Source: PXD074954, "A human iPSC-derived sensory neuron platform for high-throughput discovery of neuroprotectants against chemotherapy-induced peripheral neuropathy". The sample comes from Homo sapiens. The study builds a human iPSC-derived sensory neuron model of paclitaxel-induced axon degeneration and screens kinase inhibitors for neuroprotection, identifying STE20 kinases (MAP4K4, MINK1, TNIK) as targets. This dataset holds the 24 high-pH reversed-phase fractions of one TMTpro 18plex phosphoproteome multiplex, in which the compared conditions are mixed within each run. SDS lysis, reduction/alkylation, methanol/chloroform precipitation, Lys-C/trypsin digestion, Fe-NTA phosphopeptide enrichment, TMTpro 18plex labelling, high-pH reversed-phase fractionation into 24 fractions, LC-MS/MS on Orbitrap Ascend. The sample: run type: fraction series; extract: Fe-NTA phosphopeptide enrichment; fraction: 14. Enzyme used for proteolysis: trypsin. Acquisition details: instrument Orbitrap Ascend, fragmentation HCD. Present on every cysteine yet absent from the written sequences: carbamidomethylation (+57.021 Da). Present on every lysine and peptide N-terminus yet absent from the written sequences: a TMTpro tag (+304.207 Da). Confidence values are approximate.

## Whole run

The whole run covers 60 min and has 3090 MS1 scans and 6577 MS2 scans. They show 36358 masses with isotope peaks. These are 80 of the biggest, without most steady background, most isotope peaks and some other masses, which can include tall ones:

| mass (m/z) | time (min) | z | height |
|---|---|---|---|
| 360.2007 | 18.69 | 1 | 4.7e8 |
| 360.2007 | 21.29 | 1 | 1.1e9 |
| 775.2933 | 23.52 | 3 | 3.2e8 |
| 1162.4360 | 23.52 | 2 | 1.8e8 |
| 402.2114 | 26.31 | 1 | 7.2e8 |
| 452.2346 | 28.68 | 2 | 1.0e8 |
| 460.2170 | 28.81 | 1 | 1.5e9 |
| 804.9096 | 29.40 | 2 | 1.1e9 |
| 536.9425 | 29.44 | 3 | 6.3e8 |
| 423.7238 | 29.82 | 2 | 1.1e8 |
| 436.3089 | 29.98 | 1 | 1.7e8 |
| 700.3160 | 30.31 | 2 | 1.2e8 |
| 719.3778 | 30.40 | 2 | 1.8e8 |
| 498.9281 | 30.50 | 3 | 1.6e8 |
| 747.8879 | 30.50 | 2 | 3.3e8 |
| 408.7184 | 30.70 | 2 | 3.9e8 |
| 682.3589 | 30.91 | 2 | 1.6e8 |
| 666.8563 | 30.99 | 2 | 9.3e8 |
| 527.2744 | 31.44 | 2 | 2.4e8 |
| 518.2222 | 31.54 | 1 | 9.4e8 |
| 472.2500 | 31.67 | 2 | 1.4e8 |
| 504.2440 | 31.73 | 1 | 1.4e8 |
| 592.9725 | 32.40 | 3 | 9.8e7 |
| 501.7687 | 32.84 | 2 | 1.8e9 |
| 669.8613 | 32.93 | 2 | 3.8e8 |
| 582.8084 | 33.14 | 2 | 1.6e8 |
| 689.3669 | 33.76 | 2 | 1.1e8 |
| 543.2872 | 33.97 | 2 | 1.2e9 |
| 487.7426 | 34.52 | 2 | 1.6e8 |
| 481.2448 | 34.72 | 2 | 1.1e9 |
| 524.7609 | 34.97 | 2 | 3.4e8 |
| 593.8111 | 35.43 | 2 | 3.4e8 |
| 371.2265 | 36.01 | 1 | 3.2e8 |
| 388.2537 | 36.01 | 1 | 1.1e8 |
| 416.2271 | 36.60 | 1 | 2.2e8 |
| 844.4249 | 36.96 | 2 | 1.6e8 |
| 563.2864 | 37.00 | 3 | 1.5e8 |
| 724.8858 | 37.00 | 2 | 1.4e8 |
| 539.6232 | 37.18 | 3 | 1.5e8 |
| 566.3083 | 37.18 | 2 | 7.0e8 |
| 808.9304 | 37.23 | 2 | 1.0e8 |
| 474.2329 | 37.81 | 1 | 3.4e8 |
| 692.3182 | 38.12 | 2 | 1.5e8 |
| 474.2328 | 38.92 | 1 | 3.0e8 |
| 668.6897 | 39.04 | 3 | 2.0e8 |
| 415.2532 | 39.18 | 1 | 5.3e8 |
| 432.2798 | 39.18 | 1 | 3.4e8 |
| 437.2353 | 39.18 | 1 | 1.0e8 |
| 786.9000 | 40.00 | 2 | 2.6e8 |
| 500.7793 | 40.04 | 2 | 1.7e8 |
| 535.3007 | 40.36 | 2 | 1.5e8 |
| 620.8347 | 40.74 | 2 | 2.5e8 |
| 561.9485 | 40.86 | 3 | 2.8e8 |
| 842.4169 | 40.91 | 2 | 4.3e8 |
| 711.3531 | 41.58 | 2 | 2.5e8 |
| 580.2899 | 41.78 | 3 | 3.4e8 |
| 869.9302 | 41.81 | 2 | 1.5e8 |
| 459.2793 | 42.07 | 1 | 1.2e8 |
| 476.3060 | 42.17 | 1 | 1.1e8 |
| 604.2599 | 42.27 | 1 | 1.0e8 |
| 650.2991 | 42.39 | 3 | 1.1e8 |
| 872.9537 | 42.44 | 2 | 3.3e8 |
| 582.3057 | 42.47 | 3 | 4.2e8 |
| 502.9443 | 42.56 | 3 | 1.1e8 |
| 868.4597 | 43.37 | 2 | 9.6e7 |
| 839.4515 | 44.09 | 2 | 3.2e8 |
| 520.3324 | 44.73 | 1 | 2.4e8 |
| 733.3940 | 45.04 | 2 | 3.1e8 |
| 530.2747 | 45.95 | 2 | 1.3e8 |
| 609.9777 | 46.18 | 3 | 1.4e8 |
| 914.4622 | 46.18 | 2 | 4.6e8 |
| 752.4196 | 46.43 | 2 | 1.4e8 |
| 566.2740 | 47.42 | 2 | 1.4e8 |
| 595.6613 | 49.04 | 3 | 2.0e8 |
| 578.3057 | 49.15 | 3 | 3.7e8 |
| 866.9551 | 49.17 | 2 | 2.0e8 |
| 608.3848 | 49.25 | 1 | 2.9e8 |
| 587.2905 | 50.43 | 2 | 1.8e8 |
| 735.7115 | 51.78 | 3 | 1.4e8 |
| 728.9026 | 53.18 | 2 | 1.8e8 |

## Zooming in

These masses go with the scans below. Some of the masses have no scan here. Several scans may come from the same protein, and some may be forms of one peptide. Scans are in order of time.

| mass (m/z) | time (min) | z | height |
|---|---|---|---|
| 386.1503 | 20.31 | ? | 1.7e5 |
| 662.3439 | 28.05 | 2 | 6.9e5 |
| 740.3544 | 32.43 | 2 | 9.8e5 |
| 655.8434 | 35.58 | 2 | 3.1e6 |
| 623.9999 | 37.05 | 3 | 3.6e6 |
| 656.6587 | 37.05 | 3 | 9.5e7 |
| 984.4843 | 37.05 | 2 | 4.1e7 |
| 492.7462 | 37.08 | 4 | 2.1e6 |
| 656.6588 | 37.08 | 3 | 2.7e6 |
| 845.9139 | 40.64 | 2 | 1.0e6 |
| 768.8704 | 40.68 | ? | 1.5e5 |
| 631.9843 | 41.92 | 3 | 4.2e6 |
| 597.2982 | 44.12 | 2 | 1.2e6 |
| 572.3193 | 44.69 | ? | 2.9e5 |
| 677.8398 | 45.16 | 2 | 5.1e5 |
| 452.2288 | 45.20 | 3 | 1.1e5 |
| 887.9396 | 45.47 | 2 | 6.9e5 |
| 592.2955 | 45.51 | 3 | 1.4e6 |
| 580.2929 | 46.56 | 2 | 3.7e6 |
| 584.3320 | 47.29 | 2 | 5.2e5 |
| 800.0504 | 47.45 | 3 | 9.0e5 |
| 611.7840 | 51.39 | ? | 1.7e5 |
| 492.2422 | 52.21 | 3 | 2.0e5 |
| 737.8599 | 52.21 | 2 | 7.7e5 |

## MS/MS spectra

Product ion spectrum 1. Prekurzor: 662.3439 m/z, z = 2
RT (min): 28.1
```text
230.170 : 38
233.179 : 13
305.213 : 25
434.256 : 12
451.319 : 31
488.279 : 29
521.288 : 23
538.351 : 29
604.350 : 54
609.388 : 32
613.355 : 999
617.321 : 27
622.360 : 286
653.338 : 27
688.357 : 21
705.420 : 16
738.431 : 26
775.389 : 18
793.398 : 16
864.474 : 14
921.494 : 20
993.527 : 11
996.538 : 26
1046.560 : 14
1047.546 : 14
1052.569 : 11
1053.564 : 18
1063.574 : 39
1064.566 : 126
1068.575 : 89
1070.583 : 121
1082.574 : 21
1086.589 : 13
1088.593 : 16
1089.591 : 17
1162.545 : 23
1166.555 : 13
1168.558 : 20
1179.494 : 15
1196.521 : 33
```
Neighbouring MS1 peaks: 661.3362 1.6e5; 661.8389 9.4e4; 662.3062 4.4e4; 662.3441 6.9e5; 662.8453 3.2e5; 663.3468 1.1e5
Assigned peaks:
- 451.32: y1
- 538.35: y2
- 609.39: y3
- 738.43: y4
- 864.47: y6-H3PO4
- 488.28: b3-H3PO4
- 617.32: b4-H3PO4
- 688.36: b5-H3PO4
- 775.39: b6-H3PO4
- 613.36: prec-H3PO4 2+
- 653.34: prec-H2O 2+
- 305.21: whole tag
Peptide matches:
1. GGS(+79.97)EASK	0.99
Source protein: Cyclin-dependent kinase 13 (CDK13, Q14004)

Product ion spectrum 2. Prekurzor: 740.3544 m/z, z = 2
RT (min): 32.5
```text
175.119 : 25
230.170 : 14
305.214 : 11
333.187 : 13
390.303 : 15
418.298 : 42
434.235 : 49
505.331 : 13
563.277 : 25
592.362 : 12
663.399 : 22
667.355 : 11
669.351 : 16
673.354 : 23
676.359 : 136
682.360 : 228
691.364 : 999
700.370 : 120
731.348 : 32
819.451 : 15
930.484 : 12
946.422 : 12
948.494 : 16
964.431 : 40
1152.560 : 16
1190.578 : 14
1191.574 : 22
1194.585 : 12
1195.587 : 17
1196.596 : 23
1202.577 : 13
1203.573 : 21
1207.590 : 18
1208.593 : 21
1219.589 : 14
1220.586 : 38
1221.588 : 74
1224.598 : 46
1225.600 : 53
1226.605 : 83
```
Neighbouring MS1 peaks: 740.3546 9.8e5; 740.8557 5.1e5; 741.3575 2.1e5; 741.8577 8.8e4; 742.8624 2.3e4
Assigned peaks:
- 175.12: y1
- 333.19: y3
- 434.24: y4
- 563.28: y5
- 418.30: b1
- 505.33: b2
- 592.36: b3
- 663.40: b4
- 964.43: y10-H3PO4
- 819.45: b6-H3PO4
- 948.49: b7-H3PO4
- 390.30: a1
- 691.36: prec-H3PO4 2+
- 731.35: prec-H2O 2+
- 305.21: whole tag
Peptide matches:
1. LSSASS(+79.97)ETGTR	0.50
2. LSSAS(+79.97)SETGTR	0.50
Same sequence; the site is what is uncertain.
Source protein: Scaffold attachment factor B1 (SAFB, Q15424)

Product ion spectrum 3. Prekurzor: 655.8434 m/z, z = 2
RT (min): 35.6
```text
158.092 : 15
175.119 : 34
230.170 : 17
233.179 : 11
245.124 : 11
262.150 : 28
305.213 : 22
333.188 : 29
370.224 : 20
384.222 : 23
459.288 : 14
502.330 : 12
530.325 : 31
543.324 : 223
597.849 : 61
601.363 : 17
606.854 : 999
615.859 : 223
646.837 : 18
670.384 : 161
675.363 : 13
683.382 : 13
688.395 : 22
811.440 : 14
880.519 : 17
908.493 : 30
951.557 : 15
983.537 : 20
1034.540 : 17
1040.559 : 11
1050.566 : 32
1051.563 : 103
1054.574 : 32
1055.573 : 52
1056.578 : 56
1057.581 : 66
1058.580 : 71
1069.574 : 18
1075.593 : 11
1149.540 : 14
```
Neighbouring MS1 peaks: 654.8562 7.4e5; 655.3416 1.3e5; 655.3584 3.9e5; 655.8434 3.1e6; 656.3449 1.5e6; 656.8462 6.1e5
Assigned peaks:
- 175.12: y1
- 262.15: y2
- 333.19: y3
- 543.32: y5
- 459.29: b2
- 530.33: b3
- 601.36: b4
- 158.09: y1-NH3
- 245.12: y2-NH3
- 683.38: y7-H3PO4
- 811.44: y9-H3PO4
- 670.38: b5-H3PO4
- 880.52: b7-H3PO4
- 951.56: b8-H3PO4
- 502.33: a3
- 606.85: prec-H3PO4 2+
- 646.84: prec-H2O 2+
- 305.21: whole tag
Peptide matches:
1. PGAAS(+79.97)PLASR	0.99
Source protein: Protocadherin gamma-C3 (PCDHGC3, Q9UN70)

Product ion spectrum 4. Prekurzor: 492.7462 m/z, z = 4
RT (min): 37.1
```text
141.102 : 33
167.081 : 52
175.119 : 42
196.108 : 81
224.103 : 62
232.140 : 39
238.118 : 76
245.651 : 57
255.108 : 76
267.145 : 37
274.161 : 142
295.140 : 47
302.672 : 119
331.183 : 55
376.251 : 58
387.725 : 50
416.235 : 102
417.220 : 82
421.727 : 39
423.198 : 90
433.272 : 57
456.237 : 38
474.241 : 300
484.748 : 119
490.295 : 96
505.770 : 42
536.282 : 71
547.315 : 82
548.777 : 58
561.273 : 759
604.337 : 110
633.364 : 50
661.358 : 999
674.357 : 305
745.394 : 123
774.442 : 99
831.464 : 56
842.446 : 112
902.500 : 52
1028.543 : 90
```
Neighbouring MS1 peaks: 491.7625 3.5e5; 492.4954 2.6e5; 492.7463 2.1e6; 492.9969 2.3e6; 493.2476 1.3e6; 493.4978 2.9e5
Assigned peaks:
- 175.12: y1
- 232.14: y2
- 417.22: y4
- 474.24: y5
- 561.27: y6
- 674.36: y7
- 745.39: y8
- 842.45: y9
- 421.73: y9 2+
- 376.25: b1
- 433.27: b2
- 490.30: b3
- 547.32: b4
- 604.34: b5
- 661.36: b6
- 774.44: b7
- 831.46: b8
- 902.50: b9
- 456.24: y10-H3PO4 2+
- 484.75: y11-H3PO4 2+
- 548.78: y13-H3PO4 2+
- 1028.54: b11-H3PO4
- 633.36: a6
Peptide matches:
1. AGGGGGLGAGS(+79.97)PALSGGQGR	0.99
Source protein: Ras-related protein Rab-12 (RAB12, Q6IQ22)

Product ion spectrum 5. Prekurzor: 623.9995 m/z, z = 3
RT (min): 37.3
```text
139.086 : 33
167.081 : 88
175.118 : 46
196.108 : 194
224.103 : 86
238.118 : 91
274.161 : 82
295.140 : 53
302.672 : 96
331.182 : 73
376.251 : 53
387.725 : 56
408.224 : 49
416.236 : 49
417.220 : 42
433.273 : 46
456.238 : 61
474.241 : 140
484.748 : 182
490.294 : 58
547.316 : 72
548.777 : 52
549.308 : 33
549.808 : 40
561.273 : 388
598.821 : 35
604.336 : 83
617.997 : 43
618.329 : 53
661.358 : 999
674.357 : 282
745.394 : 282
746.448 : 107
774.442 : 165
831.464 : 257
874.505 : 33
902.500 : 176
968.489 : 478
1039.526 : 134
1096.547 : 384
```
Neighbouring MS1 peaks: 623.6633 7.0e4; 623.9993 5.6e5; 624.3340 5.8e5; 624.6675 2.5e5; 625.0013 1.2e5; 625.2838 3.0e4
Relative to scan 4, the neutral mass is about 97.98 Da lighter. Recurring here: scan 4's b8, b9, y1, y4, y5, y6, y7 and y8.
Assigned peaks:
- 175.12: y1
- 417.22: y4
- 474.24: y5
- 561.27: y6
- 674.36: y7
- 745.39: y8
- 456.24: y10 2+
- 968.49: y11
- 484.75: y11 2+
- 1039.53: y12
- 1096.55: y13
- 548.78: y13 2+
- 376.25: b1
- 433.27: b2
- 490.29: b3
- 547.32: b4
- 604.34: b5
- 661.36: b6
- 774.44: b7
- 831.46: b8
- 902.50: b9
- 746.45: a7
- 874.51: a9
- 618.00: prec-H2O 3+
- 618.33: prec-NH3 3+
- 139.09: int(S(-18.01)P-CO)
- 167.08: int(S(-18.01)P)
- 224.10: int(GS(-18.01)P)
- 238.12: int(S(-18.01)PA)
- 295.14: int(AGS(-18.01)P)
Peptide matches:
1. AGGGGGLGAGS(-18.01)PALSGGQGR	0.85
Source protein: Ras-related protein Rab-12 (RAB12, Q6IQ22)

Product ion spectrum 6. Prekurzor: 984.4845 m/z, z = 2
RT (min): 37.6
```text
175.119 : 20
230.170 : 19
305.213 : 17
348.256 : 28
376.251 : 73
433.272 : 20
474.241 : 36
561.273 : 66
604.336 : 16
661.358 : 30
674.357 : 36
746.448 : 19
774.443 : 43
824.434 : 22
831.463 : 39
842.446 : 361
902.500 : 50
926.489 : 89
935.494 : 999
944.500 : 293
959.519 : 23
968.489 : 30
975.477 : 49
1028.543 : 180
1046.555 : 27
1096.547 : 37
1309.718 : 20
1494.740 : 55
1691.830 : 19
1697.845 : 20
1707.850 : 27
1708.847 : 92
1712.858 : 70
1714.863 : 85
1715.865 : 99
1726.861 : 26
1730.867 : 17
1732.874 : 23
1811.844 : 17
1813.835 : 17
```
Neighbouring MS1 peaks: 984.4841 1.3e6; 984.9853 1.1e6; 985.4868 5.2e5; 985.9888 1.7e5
Same neutral mass as scan 4, at another charge and at about the same time. Shared peaks include scan 4's b7, b8, b9, y1, y5, y6, y7 and y9.
Assigned peaks:
- 175.12: y1
- 474.24: y5
- 561.27: y6
- 674.36: y7
- 842.45: y9
- 376.25: b1
- 433.27: b2
- 604.34: b5
- 661.36: b6
- 774.44: b7
- 831.46: b8
- 902.50: b9
- 959.52: b10
- 824.43: y9-H2O
- 968.49: y11-H3PO4
- 1096.55: y13-H3PO4
- 1028.54: b11-H3PO4
- 1309.72: b14-H3PO4
- 348.26: a1
- 746.45: a7
- 935.49: prec-H3PO4 2+
- 975.48: prec-H2O 2+
- 305.21: whole tag
Peptide matches:
1. AGGGGGLGAGS(+79.97)PALSGGQGR	0.99
Source protein: Ras-related protein Rab-12 (RAB12, Q6IQ22)

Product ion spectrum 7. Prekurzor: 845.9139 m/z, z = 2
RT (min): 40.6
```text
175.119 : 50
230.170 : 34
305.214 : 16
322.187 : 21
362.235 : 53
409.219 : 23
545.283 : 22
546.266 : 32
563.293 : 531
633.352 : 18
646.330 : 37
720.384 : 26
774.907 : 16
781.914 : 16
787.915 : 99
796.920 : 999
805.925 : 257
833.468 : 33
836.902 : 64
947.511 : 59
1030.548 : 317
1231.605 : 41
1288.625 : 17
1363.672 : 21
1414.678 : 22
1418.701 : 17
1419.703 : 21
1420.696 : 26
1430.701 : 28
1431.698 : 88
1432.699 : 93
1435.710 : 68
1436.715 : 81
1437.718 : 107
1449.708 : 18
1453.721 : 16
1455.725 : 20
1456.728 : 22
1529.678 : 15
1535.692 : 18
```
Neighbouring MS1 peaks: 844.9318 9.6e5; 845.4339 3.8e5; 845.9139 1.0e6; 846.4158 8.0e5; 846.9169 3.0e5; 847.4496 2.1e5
Assigned peaks:
- 175.12: y1
- 322.19: y2
- 409.22: y3
- 563.29: y5
- 362.24: b1
- 633.35: b4
- 720.38: b5
- 833.47: b6
- 947.51: b7
- 545.28: y5-H2O
- 546.27: y5-NH3
- 646.33: y6-H3PO4
- 1231.61: y12-H3PO4
- 1030.55: b8-H3PO4
- 796.92: prec-H3PO4 2+
- 836.90: prec-H2O 2+
- 305.21: whole tag
Peptide matches:
1. GPSSSLNT(+79.97)PGSFR	0.90
Source protein: Nuclear distribution protein nudE homolog 1 (NDE1, Q9NXR1)

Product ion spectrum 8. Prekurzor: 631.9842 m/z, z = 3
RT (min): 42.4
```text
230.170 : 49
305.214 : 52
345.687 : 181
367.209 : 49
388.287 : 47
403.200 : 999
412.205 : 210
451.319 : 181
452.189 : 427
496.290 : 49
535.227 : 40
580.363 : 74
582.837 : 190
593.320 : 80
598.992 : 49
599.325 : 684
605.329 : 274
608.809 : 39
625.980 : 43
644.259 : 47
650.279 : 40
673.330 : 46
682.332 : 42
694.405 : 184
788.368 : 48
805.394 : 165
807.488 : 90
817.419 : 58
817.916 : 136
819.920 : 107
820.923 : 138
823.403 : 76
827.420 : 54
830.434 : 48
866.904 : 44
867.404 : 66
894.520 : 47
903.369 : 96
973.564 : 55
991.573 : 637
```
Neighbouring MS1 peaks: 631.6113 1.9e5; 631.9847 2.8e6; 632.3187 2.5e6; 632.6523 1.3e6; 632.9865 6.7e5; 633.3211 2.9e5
Assigned peaks:
- 451.32: y1
- 580.36: y2
- 694.41: y3
- 807.49: y4
- 894.52: y5
- 991.57: y6
- 496.29: y6 2+
- 903.37: b4
- 452.19: b4 2+
- 973.56: y6-H2O
- 345.69: b3-H3PO4 2+
- 805.39: b4-H3PO4
- 403.20: b4-H3PO4 2+
- 535.23: b6-H2O 2+
- 608.81: b8-H3PO4 2+
- 673.33: b9-H3PO4 2+
- 599.33: prec-H3PO4 3+
- 625.98: prec-H2O 3+
- 305.21: whole tag
Peptide matches:
1. RCS(+79.97)DPSLNEK	0.99
Source protein: Phosphatidylinositol-3,5-bisphosphate 3-phosphatase MTMR3 (MTMR3, Q13615)

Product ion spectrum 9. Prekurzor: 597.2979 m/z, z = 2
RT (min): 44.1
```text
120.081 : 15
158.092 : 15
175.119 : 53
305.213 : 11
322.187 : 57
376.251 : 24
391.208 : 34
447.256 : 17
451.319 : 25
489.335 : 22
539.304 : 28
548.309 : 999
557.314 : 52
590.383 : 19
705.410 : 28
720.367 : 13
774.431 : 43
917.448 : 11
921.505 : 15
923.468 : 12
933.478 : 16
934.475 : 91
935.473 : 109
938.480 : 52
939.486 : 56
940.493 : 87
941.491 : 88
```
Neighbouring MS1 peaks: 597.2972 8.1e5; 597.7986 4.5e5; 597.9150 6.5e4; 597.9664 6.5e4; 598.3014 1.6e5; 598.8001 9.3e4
Assigned peaks:
- 175.12: y1
- 322.19: y2
- 376.25: b1
- 489.34: b2
- 590.38: b3
- 705.41: b4
- 158.09: y1-NH3
- 391.21: y3-H3PO4
- 720.37: y6-H3PO4
- 774.43: b5-H3PO4
- 921.51: b6-H3PO4
- 548.31: prec-H3PO4 2+
- 120.08: Imm-F
- 305.21: whole tag
Peptide matches:
1. ALTDS(+79.97)FR	0.99
Source protein: Sorcin (SRI, P30626)

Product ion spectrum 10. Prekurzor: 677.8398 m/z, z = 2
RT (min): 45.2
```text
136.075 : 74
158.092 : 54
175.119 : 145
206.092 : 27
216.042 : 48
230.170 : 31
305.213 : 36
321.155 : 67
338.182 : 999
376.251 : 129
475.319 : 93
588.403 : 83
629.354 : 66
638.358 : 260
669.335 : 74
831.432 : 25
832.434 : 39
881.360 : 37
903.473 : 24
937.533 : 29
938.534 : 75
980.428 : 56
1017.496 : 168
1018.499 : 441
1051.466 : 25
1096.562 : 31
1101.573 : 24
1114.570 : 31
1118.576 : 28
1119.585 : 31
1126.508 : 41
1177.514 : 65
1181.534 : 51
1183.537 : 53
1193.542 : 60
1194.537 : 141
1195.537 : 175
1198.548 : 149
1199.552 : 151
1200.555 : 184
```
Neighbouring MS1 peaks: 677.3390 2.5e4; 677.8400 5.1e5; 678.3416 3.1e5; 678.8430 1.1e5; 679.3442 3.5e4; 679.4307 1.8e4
Assigned peaks:
- 175.12: y1
- 338.18: y2
- 376.25: b1
- 475.32: b2
- 588.40: b3
- 831.43: b4
- 1017.50: b6
- 158.09: y1-NH3
- 321.16: y2-NH3
- 136.08: Imm-Y
- 216.04: Imm-Y(ph)
- 305.21: whole tag
Peptide matches:
1. AVLY(+79.97)ADYR	0.99
Source protein: Kin of IRRE-like protein 1 (KIRREL1, Q96J84)

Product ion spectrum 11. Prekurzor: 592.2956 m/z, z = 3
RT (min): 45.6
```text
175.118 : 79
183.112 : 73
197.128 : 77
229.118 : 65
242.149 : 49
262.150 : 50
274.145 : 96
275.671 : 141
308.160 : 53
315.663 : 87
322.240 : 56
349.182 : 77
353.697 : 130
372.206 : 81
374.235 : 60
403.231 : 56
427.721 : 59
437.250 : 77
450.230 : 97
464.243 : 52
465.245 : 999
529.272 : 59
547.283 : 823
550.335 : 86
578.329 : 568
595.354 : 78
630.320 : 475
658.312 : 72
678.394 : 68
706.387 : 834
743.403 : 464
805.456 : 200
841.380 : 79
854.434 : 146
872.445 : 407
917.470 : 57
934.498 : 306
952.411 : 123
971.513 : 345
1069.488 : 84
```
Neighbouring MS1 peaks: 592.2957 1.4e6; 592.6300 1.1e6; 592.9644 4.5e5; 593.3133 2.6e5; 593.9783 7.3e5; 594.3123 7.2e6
Assigned peaks:
- 175.12: y1
- 262.15: y2
- 349.18: y3
- 450.23: y4
- 547.28: y5
- 274.15: y5 2+
- 841.38: y7
- 1069.49: y9
- 465.25: b1
- 578.33: b2
- 706.39: b3
- 805.46: b4
- 934.50: b5
- 529.27: y5-H2O
- 630.32: y6-H3PO4
- 315.66: y6-H3PO4 2+
- 743.40: y7-H3PO4
- 372.21: y7-H3PO4 2+
- 872.45: y8-H3PO4
- 952.41: y8-H2O
- 971.51: y9-H3PO4
- 917.47: b5-NH3
- 437.25: a1
- 550.34: a2
- 678.39: a3
- 229.12: int(VE)
- 242.15: int(IQ)
Peptide matches:
1. CIQVEIT(+79.97)PTSSR	0.99
Source protein: Hyccin (HYCC1, Q9BYI3)

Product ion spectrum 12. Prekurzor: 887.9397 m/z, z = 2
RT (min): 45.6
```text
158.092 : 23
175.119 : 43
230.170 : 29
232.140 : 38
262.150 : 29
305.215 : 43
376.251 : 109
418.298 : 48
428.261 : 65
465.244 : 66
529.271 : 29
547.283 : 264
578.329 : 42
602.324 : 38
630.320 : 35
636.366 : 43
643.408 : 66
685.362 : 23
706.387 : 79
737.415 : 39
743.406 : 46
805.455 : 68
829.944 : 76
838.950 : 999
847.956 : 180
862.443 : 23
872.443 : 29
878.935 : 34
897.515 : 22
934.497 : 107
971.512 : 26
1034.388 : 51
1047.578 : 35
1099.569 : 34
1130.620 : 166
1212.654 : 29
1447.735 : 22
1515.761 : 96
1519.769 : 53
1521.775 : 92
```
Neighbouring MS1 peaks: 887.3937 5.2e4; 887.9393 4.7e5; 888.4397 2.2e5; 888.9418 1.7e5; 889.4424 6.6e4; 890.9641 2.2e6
The same neutral mass as scan 11, in a different charge state and at about the same time. Recurring here: that scan's b1, b2, b3, b4, b5, y1, y2 and y5.
Assigned peaks:
- 175.12: y1
- 262.15: y2
- 547.28: y5
- 465.24: b1
- 578.33: b2
- 706.39: b3
- 805.46: b4
- 934.50: b5
- 1047.58: b6
- 158.09: y1-NH3
- 529.27: y5-H2O
- 630.32: y6-H3PO4
- 743.41: y7-H3PO4
- 872.44: y8-H3PO4
- 971.51: y9-H3PO4
- 1099.57: y10-H3PO4
- 1212.65: y11-H3PO4
- 1130.62: b7-H3PO4
- 838.95: prec-H3PO4 2+
- 878.94: prec-H2O 2+
- 305.22: whole tag
Peptide matches:
1. CIQVEIT(+79.97)PTSSR	0.99
Source protein: Hyccin (HYCC1, Q9BYI3)

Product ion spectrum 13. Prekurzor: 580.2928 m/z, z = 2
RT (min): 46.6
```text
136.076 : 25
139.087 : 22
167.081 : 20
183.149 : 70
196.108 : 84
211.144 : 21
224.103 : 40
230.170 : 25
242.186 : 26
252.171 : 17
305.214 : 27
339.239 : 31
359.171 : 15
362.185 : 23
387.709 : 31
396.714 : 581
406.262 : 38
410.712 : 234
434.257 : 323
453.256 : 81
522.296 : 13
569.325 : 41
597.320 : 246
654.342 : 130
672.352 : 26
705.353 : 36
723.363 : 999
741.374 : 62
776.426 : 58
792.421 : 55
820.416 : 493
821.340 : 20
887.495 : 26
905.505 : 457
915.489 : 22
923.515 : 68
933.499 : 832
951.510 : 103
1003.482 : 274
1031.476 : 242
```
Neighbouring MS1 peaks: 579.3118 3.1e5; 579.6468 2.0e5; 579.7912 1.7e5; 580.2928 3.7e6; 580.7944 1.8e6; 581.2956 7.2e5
Assigned peaks: none
Peptide matches: no peptide assigned

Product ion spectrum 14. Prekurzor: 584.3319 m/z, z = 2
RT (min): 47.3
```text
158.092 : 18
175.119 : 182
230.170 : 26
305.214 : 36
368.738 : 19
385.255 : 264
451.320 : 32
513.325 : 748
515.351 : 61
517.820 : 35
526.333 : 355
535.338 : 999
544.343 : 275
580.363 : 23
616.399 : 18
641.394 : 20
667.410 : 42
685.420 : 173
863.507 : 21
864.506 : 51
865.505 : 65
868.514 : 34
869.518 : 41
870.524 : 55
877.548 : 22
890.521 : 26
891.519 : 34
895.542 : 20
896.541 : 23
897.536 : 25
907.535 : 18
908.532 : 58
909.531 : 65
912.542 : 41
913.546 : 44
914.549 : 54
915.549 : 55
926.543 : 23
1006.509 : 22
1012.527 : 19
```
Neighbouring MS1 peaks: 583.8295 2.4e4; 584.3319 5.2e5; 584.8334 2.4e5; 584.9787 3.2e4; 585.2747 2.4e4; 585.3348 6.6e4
Assigned peaks: none
Peptide matches: not identified

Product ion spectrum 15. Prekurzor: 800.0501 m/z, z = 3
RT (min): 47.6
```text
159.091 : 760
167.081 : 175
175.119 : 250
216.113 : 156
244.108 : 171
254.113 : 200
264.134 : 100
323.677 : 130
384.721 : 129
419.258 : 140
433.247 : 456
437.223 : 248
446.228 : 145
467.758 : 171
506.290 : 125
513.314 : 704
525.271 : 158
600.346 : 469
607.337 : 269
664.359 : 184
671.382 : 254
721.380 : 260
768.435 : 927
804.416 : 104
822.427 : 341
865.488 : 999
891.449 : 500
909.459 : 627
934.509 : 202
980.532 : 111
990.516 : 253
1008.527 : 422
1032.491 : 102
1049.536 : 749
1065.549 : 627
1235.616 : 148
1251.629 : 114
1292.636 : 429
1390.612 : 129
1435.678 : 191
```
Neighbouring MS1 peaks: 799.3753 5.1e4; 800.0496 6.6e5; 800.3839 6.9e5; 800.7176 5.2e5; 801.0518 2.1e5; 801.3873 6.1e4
Assigned peaks:
- 175.12: y1
- 513.31: y4
- 600.35: y5
- 671.38: y6
- 768.44: y7
- 384.72: y7 2+
- 865.49: y8
- 433.25: y8 2+
- 1032.49: y9
- 1390.61: y12
- 419.26: b1
- 506.29: b2
- 607.34: b3
- 664.36: b4
- 721.38: b5
- 822.43: b6
- 909.46: b7
- 1008.53: b8
- 1065.55: b9
- 1251.63: b10
- 934.51: y9-H3PO4
- 467.76: y9-H3PO4 2+
- 1049.54: y10-H3PO4
- 525.27: y10-H3PO4 2+
- 1235.62: y11-H3PO4
- 1292.64: y12-H3PO4
- 804.42: b6-H2O
- 891.45: b7-H2O
- 990.52: b8-H2O
- 1435.68: b12-H3PO4
- 980.53: a8
- 216.11: int(GW-CO)
- 244.11: int(GW)
- 159.09: Imm-W
Peptide matches:
1. NSTGGTSVGWDS(+79.97)PPASPLQR	0.99
Source protein: Alpha-1-syntrophin (SNTA1, Q13424)

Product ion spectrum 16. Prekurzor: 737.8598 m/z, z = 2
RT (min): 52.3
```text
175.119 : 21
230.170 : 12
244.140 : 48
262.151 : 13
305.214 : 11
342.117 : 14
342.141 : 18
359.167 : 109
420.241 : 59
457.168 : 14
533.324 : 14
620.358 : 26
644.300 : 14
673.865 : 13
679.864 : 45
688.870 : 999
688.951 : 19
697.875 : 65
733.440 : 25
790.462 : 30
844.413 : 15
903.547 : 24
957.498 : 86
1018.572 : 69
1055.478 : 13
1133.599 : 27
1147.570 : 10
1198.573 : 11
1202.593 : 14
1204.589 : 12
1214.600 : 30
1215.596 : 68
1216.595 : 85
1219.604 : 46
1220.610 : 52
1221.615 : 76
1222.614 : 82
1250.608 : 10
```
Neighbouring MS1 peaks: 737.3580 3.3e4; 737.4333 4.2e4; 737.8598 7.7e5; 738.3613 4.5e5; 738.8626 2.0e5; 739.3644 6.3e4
Assigned peaks:
- 175.12: y1
- 342.12: y2
- 1055.48: y9
- 420.24: b1
- 533.32: b2
- 620.36: b3
- 733.44: b4
- 790.46: b5
- 903.55: b6
- 1018.57: b7
- 1133.60: b8
- 244.14: y2-H3PO4
- 359.17: y3-H3PO4
- 644.30: y6-H3PO4
- 844.41: y8-H3PO4
- 957.50: y9-H3PO4
- 688.87: prec-H3PO4 2+
- 305.21: whole tag
Peptide matches:
1. DLSLGLDDS(+79.97)R	0.99
Source protein: Cyclin-dependent kinase 13 (CDK13, Q14004)

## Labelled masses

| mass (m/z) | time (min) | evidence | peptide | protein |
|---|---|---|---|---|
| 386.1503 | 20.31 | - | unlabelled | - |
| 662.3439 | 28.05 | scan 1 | GGS(+79.97)EASK | CDK13 |
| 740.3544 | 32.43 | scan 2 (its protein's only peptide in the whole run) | LSSASS(+79.97)ETGTR (site uncertain) | SAFB (rests on one peptide) |
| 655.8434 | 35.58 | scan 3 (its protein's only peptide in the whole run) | PGAAS(+79.97)PLASR | PCDHGC3 (rests on one peptide) |
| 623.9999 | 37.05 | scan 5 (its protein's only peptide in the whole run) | AGGGGGLGAGS(-18.01)PALSGGQGR | RAB12 (rests on one peptide) |
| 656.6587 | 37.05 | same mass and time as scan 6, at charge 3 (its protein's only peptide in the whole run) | AGGGGGLGAGS(+79.97)PALSGGQGR | RAB12 (rests on one peptide) |
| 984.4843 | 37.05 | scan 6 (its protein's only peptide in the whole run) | AGGGGGLGAGS(+79.97)PALSGGQGR | RAB12 (rests on one peptide) |
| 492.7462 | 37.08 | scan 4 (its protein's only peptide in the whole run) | AGGGGGLGAGS(+79.97)PALSGGQGR | RAB12 (rests on one peptide) |
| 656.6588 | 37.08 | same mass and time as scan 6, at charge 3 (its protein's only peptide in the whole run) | AGGGGGLGAGS(+79.97)PALSGGQGR | RAB12 (rests on one peptide) |
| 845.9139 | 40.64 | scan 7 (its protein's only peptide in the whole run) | GPSSSLNT(+79.97)PGSFR | NDE1 (rests on one peptide) |
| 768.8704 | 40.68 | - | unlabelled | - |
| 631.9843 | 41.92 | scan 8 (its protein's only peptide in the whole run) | RCS(+79.97)DPSLNEK | MTMR3 (rests on one peptide) |
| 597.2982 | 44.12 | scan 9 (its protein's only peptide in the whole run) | ALTDS(+79.97)FR | SRI (rests on one peptide) |
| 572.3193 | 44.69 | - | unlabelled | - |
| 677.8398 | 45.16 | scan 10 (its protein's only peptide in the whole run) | AVLY(+79.97)ADYR | KIRREL1 (rests on one peptide) |
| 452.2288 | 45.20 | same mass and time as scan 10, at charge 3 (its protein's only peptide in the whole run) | AVLY(+79.97)ADYR | KIRREL1 (rests on one peptide) |
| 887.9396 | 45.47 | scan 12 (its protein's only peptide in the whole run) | CIQVEIT(+79.97)PTSSR | HYCC1 (rests on one peptide) |
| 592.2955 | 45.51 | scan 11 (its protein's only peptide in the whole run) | CIQVEIT(+79.97)PTSSR | HYCC1 (rests on one peptide) |
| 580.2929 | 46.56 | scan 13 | unlabelled | - |
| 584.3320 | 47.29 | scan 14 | unlabelled | - |
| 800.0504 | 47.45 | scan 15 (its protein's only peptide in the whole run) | NSTGGTSVGWDS(+79.97)PPASPLQR | SNTA1 (rests on one peptide) |
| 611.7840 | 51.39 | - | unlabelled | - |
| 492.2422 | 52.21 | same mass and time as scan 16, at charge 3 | DLSLGLDDS(+79.97)R | CDK13 |
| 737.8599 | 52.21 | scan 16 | DLSLGLDDS(+79.97)R | CDK13 |

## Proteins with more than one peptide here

- Scans 1 and 16: 2 peptides of Cyclin-dependent kinase 13 (CDK13, Q14004). These scans cover residues 224-230 and 1046-1055 of its 1512 residues.